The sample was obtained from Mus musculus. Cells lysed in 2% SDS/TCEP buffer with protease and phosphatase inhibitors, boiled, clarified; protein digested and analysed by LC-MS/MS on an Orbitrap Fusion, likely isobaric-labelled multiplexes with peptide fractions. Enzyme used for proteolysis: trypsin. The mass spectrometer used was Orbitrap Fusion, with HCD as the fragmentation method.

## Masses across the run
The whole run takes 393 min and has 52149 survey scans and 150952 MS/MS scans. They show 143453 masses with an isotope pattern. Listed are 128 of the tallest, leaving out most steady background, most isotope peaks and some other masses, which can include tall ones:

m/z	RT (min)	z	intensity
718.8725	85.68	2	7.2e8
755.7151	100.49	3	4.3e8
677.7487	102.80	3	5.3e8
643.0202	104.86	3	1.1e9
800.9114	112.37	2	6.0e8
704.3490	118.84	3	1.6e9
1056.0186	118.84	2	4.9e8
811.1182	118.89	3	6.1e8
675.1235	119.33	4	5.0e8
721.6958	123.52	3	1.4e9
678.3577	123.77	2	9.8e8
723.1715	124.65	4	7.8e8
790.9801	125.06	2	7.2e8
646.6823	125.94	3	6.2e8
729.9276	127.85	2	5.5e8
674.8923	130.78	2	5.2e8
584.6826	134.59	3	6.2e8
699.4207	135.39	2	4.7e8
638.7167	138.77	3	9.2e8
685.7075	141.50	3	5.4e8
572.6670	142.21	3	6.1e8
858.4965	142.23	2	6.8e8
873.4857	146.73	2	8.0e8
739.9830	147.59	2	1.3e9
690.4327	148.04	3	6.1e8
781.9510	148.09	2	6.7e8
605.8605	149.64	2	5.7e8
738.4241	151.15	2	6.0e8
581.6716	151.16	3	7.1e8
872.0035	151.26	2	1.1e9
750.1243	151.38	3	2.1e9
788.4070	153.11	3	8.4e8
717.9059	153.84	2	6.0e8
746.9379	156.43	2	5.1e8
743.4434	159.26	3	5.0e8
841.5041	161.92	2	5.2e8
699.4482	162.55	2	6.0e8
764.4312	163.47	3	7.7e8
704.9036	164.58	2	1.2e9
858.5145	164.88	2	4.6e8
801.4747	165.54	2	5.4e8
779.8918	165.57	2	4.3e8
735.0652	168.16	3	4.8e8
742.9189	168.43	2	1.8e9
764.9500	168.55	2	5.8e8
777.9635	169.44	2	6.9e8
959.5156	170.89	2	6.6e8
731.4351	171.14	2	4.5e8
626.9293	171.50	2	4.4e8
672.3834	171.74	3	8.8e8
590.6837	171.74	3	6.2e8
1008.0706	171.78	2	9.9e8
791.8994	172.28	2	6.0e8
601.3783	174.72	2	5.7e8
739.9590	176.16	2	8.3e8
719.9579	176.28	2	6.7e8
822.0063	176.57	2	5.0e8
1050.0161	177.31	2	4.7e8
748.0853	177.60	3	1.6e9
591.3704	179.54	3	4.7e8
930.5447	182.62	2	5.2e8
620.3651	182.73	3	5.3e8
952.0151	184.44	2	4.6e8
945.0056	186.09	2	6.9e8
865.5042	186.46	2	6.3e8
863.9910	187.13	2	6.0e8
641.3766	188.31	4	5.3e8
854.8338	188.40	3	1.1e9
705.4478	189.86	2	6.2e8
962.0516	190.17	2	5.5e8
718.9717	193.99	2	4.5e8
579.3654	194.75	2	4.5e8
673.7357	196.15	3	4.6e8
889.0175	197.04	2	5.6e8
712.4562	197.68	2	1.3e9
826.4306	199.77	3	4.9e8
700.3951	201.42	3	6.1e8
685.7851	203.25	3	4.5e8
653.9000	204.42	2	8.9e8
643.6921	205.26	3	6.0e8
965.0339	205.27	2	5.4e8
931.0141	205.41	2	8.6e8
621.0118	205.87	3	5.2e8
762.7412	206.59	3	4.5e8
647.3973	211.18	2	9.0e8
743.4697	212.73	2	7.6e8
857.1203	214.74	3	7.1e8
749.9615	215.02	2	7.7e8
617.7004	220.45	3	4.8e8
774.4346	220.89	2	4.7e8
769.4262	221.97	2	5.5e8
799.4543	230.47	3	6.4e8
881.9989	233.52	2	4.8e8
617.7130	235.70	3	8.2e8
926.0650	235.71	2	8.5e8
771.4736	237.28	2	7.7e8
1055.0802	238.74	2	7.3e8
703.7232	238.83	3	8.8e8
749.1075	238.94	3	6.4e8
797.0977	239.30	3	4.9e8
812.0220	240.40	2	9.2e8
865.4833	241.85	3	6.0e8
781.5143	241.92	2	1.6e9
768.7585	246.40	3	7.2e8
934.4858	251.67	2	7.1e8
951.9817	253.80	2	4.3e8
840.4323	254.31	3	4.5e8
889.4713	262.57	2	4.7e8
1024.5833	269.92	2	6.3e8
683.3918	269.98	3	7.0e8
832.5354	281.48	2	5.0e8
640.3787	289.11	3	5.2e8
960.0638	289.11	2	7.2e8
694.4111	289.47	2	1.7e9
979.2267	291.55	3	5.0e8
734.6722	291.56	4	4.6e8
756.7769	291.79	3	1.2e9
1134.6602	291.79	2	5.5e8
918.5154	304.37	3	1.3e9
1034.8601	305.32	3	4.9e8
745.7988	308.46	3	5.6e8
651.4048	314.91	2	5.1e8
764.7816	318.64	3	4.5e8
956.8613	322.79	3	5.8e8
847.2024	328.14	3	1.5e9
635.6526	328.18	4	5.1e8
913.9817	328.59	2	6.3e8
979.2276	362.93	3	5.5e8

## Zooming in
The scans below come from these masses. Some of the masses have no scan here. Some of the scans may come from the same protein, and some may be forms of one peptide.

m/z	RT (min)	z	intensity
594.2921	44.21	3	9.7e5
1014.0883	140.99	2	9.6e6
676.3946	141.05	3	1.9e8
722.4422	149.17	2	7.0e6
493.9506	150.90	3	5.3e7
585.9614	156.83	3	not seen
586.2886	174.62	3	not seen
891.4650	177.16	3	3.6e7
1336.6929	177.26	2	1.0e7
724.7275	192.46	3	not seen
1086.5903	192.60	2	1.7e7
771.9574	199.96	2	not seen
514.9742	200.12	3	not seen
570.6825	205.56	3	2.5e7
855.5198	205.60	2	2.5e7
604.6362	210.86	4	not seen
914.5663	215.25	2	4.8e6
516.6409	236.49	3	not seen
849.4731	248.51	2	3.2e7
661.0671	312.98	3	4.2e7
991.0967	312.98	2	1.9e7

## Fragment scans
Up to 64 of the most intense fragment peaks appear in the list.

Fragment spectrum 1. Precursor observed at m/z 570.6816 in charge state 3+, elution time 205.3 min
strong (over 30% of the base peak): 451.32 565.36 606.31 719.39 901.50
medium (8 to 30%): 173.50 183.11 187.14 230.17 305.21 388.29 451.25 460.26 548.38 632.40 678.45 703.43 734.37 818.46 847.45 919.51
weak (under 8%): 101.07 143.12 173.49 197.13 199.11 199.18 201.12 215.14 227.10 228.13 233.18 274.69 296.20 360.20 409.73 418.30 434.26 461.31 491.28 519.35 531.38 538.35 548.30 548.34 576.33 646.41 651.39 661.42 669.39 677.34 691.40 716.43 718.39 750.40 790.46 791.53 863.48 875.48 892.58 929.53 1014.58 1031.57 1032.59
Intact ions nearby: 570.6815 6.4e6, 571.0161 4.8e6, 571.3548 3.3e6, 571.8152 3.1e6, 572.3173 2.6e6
Candidates, best first: {"[TMTpro]-EGDIVTLINK[TMTpro]": "very strong, 99%"}
Source protein: SH3 domain-containing kinase-binding protein 1 (Sh3kbp1, Q8R550)
Fragment annotation:
- 451.32: y1
- 565.36: y2
- 678.45: y3
- 791.53: y4
- 892.58: y5
- 434.26: b1
- 491.28: b2
- 606.31: b3
- 719.39: b4
- 818.46: b5
- 919.51: b6
- 1032.59: b7
- 548.34: y2-NH3
- 661.42: y3-NH3
- 901.50: b6-H2O
- 1014.58: b7-H2O
- 691.40: a4
- 790.46: a5
- 183.11: internal VT-H2O
- 187.14: internal TL-CO
- 197.13: internal TL-H2O
- 201.12: internal VT
- 215.14: internal TL
- 228.13: internal IN
- 305.21: cleaved tag

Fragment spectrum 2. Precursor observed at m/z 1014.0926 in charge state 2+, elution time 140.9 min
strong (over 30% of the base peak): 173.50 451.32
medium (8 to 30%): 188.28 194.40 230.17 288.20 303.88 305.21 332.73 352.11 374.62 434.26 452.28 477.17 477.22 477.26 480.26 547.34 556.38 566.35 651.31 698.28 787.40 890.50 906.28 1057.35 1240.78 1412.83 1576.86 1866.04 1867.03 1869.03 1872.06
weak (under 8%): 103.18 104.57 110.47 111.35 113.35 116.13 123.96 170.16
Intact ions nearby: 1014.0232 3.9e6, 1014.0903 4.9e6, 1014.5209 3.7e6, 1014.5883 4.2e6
Candidates, best first: {"[TMTpro]-FYGDLEK[TMTpro]DK[TMTpro]": "strong, 90%"}
Source protein: Calreticulin (Calr, P14211)
Fragment annotation:
- 451.32: y1
- 566.35: y2
- 1240.78: y5
- 1412.83: y7
- 452.28: b1
- 787.40: b4
- 1576.86: b8
- 305.21: cleaved tag

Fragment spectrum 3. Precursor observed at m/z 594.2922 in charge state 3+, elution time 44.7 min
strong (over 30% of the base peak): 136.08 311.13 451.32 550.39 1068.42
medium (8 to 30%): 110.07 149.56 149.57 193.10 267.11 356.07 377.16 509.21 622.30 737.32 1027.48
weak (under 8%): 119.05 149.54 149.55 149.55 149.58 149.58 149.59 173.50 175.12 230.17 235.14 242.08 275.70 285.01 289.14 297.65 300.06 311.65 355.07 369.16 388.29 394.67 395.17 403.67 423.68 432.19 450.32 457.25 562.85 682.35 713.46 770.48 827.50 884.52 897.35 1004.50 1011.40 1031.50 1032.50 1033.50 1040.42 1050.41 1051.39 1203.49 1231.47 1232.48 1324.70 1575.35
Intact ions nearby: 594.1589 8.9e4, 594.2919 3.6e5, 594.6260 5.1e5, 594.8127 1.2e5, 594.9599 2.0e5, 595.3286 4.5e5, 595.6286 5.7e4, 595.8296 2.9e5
Candidates, best first: {"HEQNIDC[Carbamidomethyl]GGGYVK[TMTpro]": "very strong, 99%"}
Source protein: Calreticulin (Calr, P14211)
Fragment annotation:
- 451.32: y1
- 550.39: y2
- 275.70: y2^2+
- 713.46: y3
- 770.48: y4
- 827.50: y5
- 884.52: y6
- 267.11: b2
- 395.17: b3
- 509.21: b4
- 622.30: b5
- 311.65: b5^2+
- 737.32: b6
- 369.16: b6^2+
- 897.35: b7
- 1011.40: b9
- 1068.42: b10
- 1231.47: b11
- 377.16: b3-H2O
- 1050.41: b10-H2O
- 1051.39: b10-NH3
- 1040.42: a10
- 1203.49: a11
- 110.07: Imm-H
- 136.08: Imm-Y
- 1232.48: b11 iso1

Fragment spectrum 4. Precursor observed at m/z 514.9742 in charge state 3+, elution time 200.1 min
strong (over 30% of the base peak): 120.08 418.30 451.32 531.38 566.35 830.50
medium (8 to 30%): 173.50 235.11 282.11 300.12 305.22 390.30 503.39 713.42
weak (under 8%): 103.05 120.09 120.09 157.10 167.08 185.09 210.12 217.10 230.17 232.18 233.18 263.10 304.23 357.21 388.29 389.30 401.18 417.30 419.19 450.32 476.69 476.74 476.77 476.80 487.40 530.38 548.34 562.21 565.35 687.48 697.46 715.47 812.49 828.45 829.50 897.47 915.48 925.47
Candidates, best first: {"[TMTpro]-LLPSDFDK[TMTpro]": "very strong, 99%"}
Source protein: SH3 domain-containing kinase-binding protein 1 (Sh3kbp1, Q8R550)
Fragment annotation:
- 451.32: y1
- 566.35: y2
- 713.42: y3
- 357.21: y3^2+
- 828.45: y4
- 915.48: y5
- 418.30: b1
- 531.38: b2
- 715.47: b4
- 830.50: b5
- 548.34: y2-H2O
- 897.47: y5-H2O
- 697.46: b4-H2O
- 812.49: b5-H2O
- 390.30: a1
- 503.39: a2
- 687.48: a4
- 157.10: internal PS-CO
- 167.08: internal PS-H2O
- 185.09: internal PS
- 235.11: internal DF-CO
- 263.10: internal DF
- 282.11: internal PSD-H2O
- 300.12: internal PSD
- 562.21: internal PSDFD
- 120.08: Imm-F
- 305.22: cleaved tag

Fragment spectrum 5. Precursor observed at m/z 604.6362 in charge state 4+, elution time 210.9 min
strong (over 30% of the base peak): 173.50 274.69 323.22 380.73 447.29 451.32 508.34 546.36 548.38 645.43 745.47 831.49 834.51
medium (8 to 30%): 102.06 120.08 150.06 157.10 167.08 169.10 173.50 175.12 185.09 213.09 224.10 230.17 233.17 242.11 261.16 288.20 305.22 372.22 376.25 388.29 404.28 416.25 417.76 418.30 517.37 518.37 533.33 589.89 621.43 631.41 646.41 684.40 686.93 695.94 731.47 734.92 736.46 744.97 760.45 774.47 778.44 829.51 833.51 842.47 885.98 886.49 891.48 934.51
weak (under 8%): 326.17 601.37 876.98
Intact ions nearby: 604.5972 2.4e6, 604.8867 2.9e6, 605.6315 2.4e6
Candidates, best first: {"[TMTpro]-LDLQK[TMTpro]PSVPAIPPK[TMTpro]": "very strong, 99%"}
Source protein: SH3 domain-containing kinase-binding protein 1 (Sh3kbp1, Q8R550)
Fragment annotation:
- 451.32: y1
- 548.38: y2
- 274.69: y2^2+
- 645.43: y3
- 323.22: y3^2+
- 418.30: b1
- 533.33: b2
- 646.41: b3
- 774.47: b4
- 695.94: b7^2+
- 745.47: b8^2+
- 829.51: b10^2+
- 686.93: b7-H2O^2+
- 736.46: b8-H2O^2+
- 305.22: cleaved tag

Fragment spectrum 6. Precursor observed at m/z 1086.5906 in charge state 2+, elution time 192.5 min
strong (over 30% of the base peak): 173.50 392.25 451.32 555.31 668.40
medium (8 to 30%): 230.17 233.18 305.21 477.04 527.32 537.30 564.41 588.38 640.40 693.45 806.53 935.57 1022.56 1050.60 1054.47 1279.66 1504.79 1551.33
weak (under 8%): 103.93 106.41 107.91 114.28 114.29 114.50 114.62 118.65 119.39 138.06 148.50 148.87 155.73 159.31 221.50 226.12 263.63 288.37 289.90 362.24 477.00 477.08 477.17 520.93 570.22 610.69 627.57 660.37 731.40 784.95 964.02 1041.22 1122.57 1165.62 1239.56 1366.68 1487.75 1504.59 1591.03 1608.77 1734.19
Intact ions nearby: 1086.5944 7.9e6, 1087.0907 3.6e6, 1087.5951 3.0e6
Candidates, best first: {"[TMTpro]-SYLPQNDDELELK[TMTpro]": "very strong, 99%"}
Source protein: SH3 domain-containing kinase-binding protein 1 (Sh3kbp1, Q8R550)
Fragment annotation:
- 451.32: y1
- 564.41: y2
- 693.45: y3
- 806.53: y4
- 935.57: y5
- 1050.60: y6
- 1165.62: y7
- 1279.66: y8
- 1504.79: y10
- 392.25: b1
- 555.31: b2
- 668.40: b3
- 1122.57: b7
- 1608.77: b11
- 1487.75: y10-NH3
- 537.30: b2-H2O
- 527.32: a2
- 640.40: a3
- 226.12: internal PQ
- 570.22: internal PQNDD
- 305.21: cleaved tag

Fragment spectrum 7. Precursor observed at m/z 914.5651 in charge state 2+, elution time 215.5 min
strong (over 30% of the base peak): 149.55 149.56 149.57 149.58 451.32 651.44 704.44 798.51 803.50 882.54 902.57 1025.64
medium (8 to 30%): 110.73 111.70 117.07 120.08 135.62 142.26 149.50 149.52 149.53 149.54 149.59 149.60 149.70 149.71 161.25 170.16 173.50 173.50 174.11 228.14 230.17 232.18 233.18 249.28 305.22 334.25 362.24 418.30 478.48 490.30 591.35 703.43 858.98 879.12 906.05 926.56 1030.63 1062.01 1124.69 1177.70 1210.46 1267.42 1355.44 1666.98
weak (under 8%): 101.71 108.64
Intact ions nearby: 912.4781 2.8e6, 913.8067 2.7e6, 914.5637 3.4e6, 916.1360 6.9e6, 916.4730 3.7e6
Candidates, best first: {"[TMTpro]-GQTLVVQFTVK[TMTpro]": "very strong, 99%"}
Source protein: Calreticulin (Calr, P14211)
Fragment annotation:
- 451.32: y1
- 651.44: y3
- 798.51: y4
- 926.56: y5
- 1025.64: y6
- 362.24: b1
- 490.30: b2
- 591.35: b3
- 704.44: b4
- 803.50: b5
- 902.57: b6
- 1030.63: b7
- 1177.70: b8
- 906.05: parent-NH3^2+
- 228.14: internal VQ
- 120.08: Imm-F
- 305.22: cleaved tag

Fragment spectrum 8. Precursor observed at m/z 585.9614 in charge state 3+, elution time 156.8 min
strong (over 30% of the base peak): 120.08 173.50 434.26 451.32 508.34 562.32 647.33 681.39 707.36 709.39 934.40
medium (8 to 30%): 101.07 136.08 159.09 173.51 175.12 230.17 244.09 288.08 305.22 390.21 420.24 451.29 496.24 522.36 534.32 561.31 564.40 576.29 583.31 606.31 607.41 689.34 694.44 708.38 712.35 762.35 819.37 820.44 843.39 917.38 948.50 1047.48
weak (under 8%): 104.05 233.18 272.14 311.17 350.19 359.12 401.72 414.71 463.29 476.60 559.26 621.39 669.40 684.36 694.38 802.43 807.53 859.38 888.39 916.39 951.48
Candidates, best first: {"[TMTpro]-EQFLDGDAWTNR": "very strong, 99%"}
Source protein: Calreticulin (Calr, P14211)
Fragment annotation:
- 175.12: y1
- 390.21: y3
- 576.29: y4
- 647.33: y5
- 762.35: y6
- 819.37: y7
- 934.40: y8
- 1047.48: y9
- 434.26: b1
- 562.32: b2
- 709.39: b3
- 272.14: y2-NH3
- 559.26: y4-NH3
- 916.39: y8-H2O
- 917.38: y8-NH3
- 534.32: a2
- 681.39: a3
- 244.09: internal GDA
- 288.08: internal DGD
- 359.12: internal DGDA
- 101.07: Imm-Q
- 120.08: Imm-F
- 159.09: Imm-W
- 305.22: cleaved tag

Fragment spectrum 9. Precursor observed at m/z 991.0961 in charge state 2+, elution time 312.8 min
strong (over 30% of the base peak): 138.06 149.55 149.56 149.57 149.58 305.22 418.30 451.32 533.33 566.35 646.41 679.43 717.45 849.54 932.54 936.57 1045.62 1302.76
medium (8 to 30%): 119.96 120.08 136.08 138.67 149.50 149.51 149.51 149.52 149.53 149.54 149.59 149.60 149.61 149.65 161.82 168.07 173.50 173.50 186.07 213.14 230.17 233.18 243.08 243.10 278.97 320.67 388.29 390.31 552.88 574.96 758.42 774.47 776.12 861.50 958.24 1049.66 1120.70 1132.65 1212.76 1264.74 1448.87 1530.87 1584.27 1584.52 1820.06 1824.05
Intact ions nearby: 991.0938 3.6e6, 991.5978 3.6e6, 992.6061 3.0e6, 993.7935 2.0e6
Candidates, best first: {"[TMTpro]-IDLAGSALSGILDK[TMTpro]": "very strong, 99%"}
Source protein: SH3 domain-containing kinase-binding protein 1 (Sh3kbp1, Q8R550)
Fragment annotation:
- 451.32: y1
- 566.35: y2
- 679.43: y3
- 849.54: y5
- 936.57: y6
- 1049.66: y7
- 1120.70: y8
- 1264.74: y10
- 1448.87: y12
- 418.30: b1
- 533.33: b2
- 646.41: b3
- 717.45: b4
- 774.47: b5
- 861.50: b6
- 932.54: b7
- 1045.62: b8
- 1132.65: b9
- 1302.76: b11
- 1530.87: b13
- 390.31: a1
- 305.22: cleaved tag

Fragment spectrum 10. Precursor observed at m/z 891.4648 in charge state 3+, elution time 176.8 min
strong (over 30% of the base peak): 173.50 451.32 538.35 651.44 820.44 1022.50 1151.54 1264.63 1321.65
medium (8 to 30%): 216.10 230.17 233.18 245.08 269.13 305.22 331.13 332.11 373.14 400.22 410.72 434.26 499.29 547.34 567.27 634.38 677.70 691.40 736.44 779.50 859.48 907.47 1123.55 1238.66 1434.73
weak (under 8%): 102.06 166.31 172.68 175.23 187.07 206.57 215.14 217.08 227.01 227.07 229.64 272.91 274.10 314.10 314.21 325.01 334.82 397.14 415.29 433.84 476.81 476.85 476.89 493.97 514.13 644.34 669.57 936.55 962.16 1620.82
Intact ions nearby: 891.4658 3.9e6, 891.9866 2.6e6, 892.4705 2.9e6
Candidates, best first: {"[TMTpro]-ELSGESDELGISQDEQLSK[TMTpro]": "very strong, 99%"}
Source protein: SH3 domain-containing kinase-binding protein 1 (Sh3kbp1, Q8R550)
Fragment annotation:
- 451.32: y1
- 538.35: y2
- 651.44: y3
- 779.50: y4
- 1238.66: y8
- 434.26: b1
- 547.34: b2
- 634.38: b3
- 691.40: b4
- 820.44: b5
- 907.47: b6
- 1022.50: b7
- 1151.54: b8
- 1264.63: b9
- 1321.65: b10
- 1434.73: b11
- 1123.55: a8
- 187.07: internal GE
- 216.10: internal SQ
- 217.08: internal ES
- 227.07: internal DE-H2O
- 245.08: internal DE
- 274.10: internal SGE
- 314.10: internal ESD-H2O
- 331.13: internal SQD
- 332.11: internal ESD
- 373.14: internal QDE
- 102.06: Imm-E
- 305.22: cleaved tag

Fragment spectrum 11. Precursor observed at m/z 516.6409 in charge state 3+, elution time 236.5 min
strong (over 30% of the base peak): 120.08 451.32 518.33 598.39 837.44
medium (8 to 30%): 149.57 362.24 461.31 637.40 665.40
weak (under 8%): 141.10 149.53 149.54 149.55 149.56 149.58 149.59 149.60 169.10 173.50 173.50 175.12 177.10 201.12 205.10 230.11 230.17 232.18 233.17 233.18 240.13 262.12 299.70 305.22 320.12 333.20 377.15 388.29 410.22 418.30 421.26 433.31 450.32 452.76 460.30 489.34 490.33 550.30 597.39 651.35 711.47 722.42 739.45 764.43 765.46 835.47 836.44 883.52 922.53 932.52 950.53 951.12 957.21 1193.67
Candidates, best first: {"[TMTpro]-GVGFGDIFK[TMTpro]": "very strong, 99%"}
Source protein: SH3 domain-containing kinase-binding protein 1 (Sh3kbp1, Q8R550)
Fragment annotation:
- 451.32: y1
- 598.39: y2
- 299.70: y2^2+
- 711.47: y3
- 883.52: y5
- 362.24: b1
- 461.31: b2
- 518.33: b3
- 665.40: b4
- 722.42: b5
- 837.44: b6
- 950.53: b7
- 932.52: b7-H2O
- 433.31: a2
- 490.33: a3
- 637.40: a4
- 922.53: a7
- 177.10: internal GF-CO
- 205.10: internal GF
- 262.12: internal GFG
- 320.12: internal FGD
- 377.15: internal GFGD
- 120.08: Imm-F
- 305.22: cleaved tag

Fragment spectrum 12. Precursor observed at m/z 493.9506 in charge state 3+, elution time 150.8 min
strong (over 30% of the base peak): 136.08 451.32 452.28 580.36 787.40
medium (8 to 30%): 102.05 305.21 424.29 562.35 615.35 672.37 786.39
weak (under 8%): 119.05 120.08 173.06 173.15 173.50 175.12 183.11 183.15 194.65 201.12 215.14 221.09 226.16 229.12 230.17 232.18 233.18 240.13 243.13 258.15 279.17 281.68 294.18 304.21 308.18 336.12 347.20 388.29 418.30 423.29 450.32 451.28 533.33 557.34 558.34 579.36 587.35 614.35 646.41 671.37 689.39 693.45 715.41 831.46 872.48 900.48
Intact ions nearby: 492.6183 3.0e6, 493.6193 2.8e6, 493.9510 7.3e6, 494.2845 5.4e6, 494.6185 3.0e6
Relative to scan 2, the neutral mass is about 547.34 Da lighter. Recurring here: scan 2's b1, b4 and y1. Moved by the same mass: that scan's y5 to 693.45 (y3 here).
Candidates, best first: {"[TMTpro]-FYGDLEK[TMTpro]": "very strong, 98%"}
Source protein: Calreticulin (Calr, P14211)
Fragment annotation:
- 451.32: y1
- 226.16: y1^2+
- 580.36: y2
- 693.45: y3
- 452.28: b1
- 615.35: b2
- 672.37: b3
- 787.40: b4
- 900.48: b5
- 562.35: y2-H2O
- 281.68: y2-H2O^2+
- 424.29: a1
- 587.35: a2
- 872.48: a5
- 173.06: internal GD
- 201.12: internal DL-CO
- 215.14: internal LE-CO
- 221.09: internal YG
- 229.12: internal DL
- 243.13: internal LE
- 336.12: internal YGD
- 102.05: Imm-E
- 120.08: Imm-F
- 136.08: Imm-Y
- 305.21: cleaved tag
Likely interfering peptide: [TMTpro]-LDIDSAPITAR, charge 3, m/z 492.62; its peaks: y1 175.12, y3 347.20, b2 533.33, y5 557.34, b3 646.41, y7 715.41

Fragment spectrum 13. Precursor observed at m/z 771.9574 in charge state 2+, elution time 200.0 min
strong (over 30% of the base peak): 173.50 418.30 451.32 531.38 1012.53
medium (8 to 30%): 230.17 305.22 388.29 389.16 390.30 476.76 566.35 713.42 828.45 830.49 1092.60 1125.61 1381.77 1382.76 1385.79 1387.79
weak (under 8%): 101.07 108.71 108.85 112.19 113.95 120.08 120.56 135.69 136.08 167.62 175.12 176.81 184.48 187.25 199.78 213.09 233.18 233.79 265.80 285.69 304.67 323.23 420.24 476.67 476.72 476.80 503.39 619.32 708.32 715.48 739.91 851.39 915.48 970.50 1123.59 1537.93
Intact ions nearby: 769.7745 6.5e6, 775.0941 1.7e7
The same neutral mass as scan 4, at another charge and at about the same time. Recurring here: scan 4's b1, b2, b5, y1, y2, y3, y4 and y5.
Candidates, best first: {"[TMTpro]-LLPSDFDK[TMTpro]": "very strong, 99%"}
Source protein: SH3 domain-containing kinase-binding protein 1 (Sh3kbp1, Q8R550)
Fragment annotation:
- 451.32: y1
- 566.35: y2
- 713.42: y3
- 828.45: y4
- 915.48: y5
- 1012.53: y6
- 1125.61: y7
- 418.30: b1
- 531.38: b2
- 830.49: b5
- 1092.60: b7
- 390.30: a1
- 503.39: a2
- 120.08: Imm-F
- 305.22: cleaved tag

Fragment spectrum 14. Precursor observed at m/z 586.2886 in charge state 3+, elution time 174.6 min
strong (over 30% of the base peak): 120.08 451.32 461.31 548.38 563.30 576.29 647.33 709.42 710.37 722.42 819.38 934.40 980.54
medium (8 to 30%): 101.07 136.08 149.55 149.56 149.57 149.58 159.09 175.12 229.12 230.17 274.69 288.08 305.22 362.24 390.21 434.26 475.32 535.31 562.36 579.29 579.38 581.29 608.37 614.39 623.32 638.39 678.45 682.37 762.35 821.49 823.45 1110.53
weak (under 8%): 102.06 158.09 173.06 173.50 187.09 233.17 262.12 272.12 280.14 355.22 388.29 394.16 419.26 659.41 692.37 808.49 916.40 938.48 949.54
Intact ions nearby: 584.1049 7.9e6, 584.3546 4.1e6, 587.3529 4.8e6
Relative to scan 8, the neutral mass is about 0.98 Da heavier. Recurring here: that scan's b1, y1, y3, y4, y5, y6, y7 and y8. Shifted by that mass: scan 8's b2 to 563.30, b3 to 710.37.
Candidates, best first: {"[TMTpro]-EQ[Deamidated]FLDGDAWTNR": "very strong, 99%"}
Source protein: Calreticulin (Calr, P14211)
Fragment annotation:
- 175.12: y1
- 390.21: y3
- 576.29: y4
- 647.33: y5
- 762.35: y6
- 819.38: y7
- 934.40: y8
- 434.26: b1
- 563.30: b2
- 710.37: b3
- 823.45: b4
- 938.48: b5
- 1110.53: b7
- 158.09: y1-NH3
- 280.14: y4-NH3^2+
- 916.40: y8-H2O
- 692.37: b3-H2O
- 535.31: a2
- 682.37: a3
- 173.06: internal DG
- 229.12: internal LD
- 288.08: internal DGD
- 102.06: Imm-E
- 120.08: Imm-F
- 159.09: Imm-W
- 305.22: cleaved tag

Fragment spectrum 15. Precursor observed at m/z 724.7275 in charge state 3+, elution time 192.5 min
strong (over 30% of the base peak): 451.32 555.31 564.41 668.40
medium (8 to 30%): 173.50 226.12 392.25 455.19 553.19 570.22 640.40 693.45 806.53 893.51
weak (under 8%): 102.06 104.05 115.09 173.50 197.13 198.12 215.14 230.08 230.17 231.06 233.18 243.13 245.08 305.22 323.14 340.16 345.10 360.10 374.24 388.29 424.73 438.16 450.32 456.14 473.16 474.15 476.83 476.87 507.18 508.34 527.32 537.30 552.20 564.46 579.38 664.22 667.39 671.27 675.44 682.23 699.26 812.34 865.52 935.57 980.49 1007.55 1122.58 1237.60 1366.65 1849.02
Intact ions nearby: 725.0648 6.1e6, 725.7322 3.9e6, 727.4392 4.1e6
The same neutral mass as scan 6, at another charge and at about the same time. The peaks in common include that scan's b2, b3, b7, y1, y2, y3, y4 and y5.
Candidates, best first: {"[TMTpro]-SYLPQNDDELELK[TMTpro]": "very strong, 99%"}
Source protein: SH3 domain-containing kinase-binding protein 1 (Sh3kbp1, Q8R550)
Fragment annotation:
- 451.32: y1
- 564.41: y2
- 693.45: y3
- 806.53: y4
- 935.57: y5
- 392.25: b1
- 555.31: b2
- 668.40: b3
- 893.51: b5
- 1007.55: b6
- 1122.58: b7
- 1237.60: b8
- 1366.65: b9
- 675.44: y3-H2O
- 537.30: b2-H2O
- 527.32: a2
- 640.40: a3
- 198.12: internal PQ-CO
- 215.14: internal EL-CO
- 226.12: internal PQ
- 230.08: internal ND
- 231.06: internal DD
- 243.13: internal EL
- 245.08: internal DE
- 340.16: internal PQN
- 345.10: internal NDD
- 360.10: internal DDE
- 455.19: internal PQND
- 473.16: internal QNDD
- 474.15: internal NDDE
- 570.22: internal PQNDD
- 699.26: internal PQNDDE
- 102.06: Imm-E
- 305.22: cleaved tag

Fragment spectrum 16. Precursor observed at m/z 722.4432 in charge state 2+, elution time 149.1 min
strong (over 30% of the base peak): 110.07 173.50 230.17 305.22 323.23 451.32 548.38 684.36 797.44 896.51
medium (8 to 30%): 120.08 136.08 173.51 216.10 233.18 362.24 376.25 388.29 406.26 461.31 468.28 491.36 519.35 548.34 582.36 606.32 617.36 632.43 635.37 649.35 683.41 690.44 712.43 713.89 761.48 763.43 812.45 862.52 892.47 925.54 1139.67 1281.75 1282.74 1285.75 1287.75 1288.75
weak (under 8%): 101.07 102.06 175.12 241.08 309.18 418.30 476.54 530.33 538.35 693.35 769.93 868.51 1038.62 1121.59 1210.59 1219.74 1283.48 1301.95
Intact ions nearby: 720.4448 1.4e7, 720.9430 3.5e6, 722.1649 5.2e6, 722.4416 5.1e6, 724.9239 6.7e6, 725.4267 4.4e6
Candidates, best first: {"[TMTpro]-TIIETMK[TMTpro]": "very strong, 99%"}
Source protein: SH3 domain-containing kinase-binding protein 1 (Sh3kbp1, Q8R550)
Fragment annotation:
- 451.32: y1
- 582.36: y2
- 683.41: y3
- 812.45: y4
- 925.54: y5
- 1038.62: y6
- 406.26: b1
- 519.35: b2
- 632.43: b3
- 761.48: b4
- 862.52: b5
- 491.36: a2
- 102.06: Imm-E
- 305.22: cleaved tag

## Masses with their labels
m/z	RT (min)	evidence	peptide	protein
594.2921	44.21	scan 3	HEQNIDC[Carbamidomethyl]GGGYVK[TMTpro]	Calr
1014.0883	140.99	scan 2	[TMTpro]-FYGDLEK[TMTpro]DK[TMTpro]	Calr
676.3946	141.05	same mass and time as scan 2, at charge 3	[TMTpro]-FYGDLEK[TMTpro]DK[TMTpro]	Calr
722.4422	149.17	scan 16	[TMTpro]-TIIETMK[TMTpro]	Sh3kbp1
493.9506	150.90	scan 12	[TMTpro]-FYGDLEK[TMTpro]	Calr
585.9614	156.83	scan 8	[TMTpro]-EQFLDGDAWTNR	Calr
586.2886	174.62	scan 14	[TMTpro]-EQ[Deamidated]FLDGDAWTNR	Calr
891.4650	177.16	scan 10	[TMTpro]-ELSGESDELGISQDEQLSK[TMTpro]	Sh3kbp1
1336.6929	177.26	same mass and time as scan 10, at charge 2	[TMTpro]-ELSGESDELGISQDEQLSK[TMTpro]	Sh3kbp1
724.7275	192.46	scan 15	[TMTpro]-SYLPQNDDELELK[TMTpro]	Sh3kbp1
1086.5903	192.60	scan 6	[TMTpro]-SYLPQNDDELELK[TMTpro]	Sh3kbp1
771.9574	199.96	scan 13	[TMTpro]-LLPSDFDK[TMTpro]	Sh3kbp1
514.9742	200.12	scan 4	[TMTpro]-LLPSDFDK[TMTpro]	Sh3kbp1
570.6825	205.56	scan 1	[TMTpro]-EGDIVTLINK[TMTpro]	Sh3kbp1
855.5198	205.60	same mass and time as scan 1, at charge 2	[TMTpro]-EGDIVTLINK[TMTpro]	Sh3kbp1
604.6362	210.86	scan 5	[TMTpro]-LDLQK[TMTpro]PSVPAIPPK[TMTpro]	Sh3kbp1
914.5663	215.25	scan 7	[TMTpro]-GQTLVVQFTVK[TMTpro]	Calr
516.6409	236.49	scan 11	[TMTpro]-GVGFGDIFK[TMTpro]	Sh3kbp1
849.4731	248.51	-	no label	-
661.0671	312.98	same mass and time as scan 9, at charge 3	[TMTpro]-IDLAGSALSGILDK[TMTpro]	Sh3kbp1
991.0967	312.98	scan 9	[TMTpro]-IDLAGSALSGILDK[TMTpro]	Sh3kbp1

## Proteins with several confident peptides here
- Scans 1, 4, 5, 6, 9, 10, 11, 13, 15 and 16: 8 peptides of SH3 domain-containing kinase-binding protein 1 (Sh3kbp1, Q8R550). These scans cover residues 108-120, 154-172, 256-264, 334-343, 369-376, 432-445, 483-496 and 665-671 of its 709 residues.
- Scans 2, 3, 7, 8, 12 and 14: 5 peptides of Calreticulin (Calr, P14211). These scans cover residues 25-36, 56-64 and 88-111 of its 416 residues.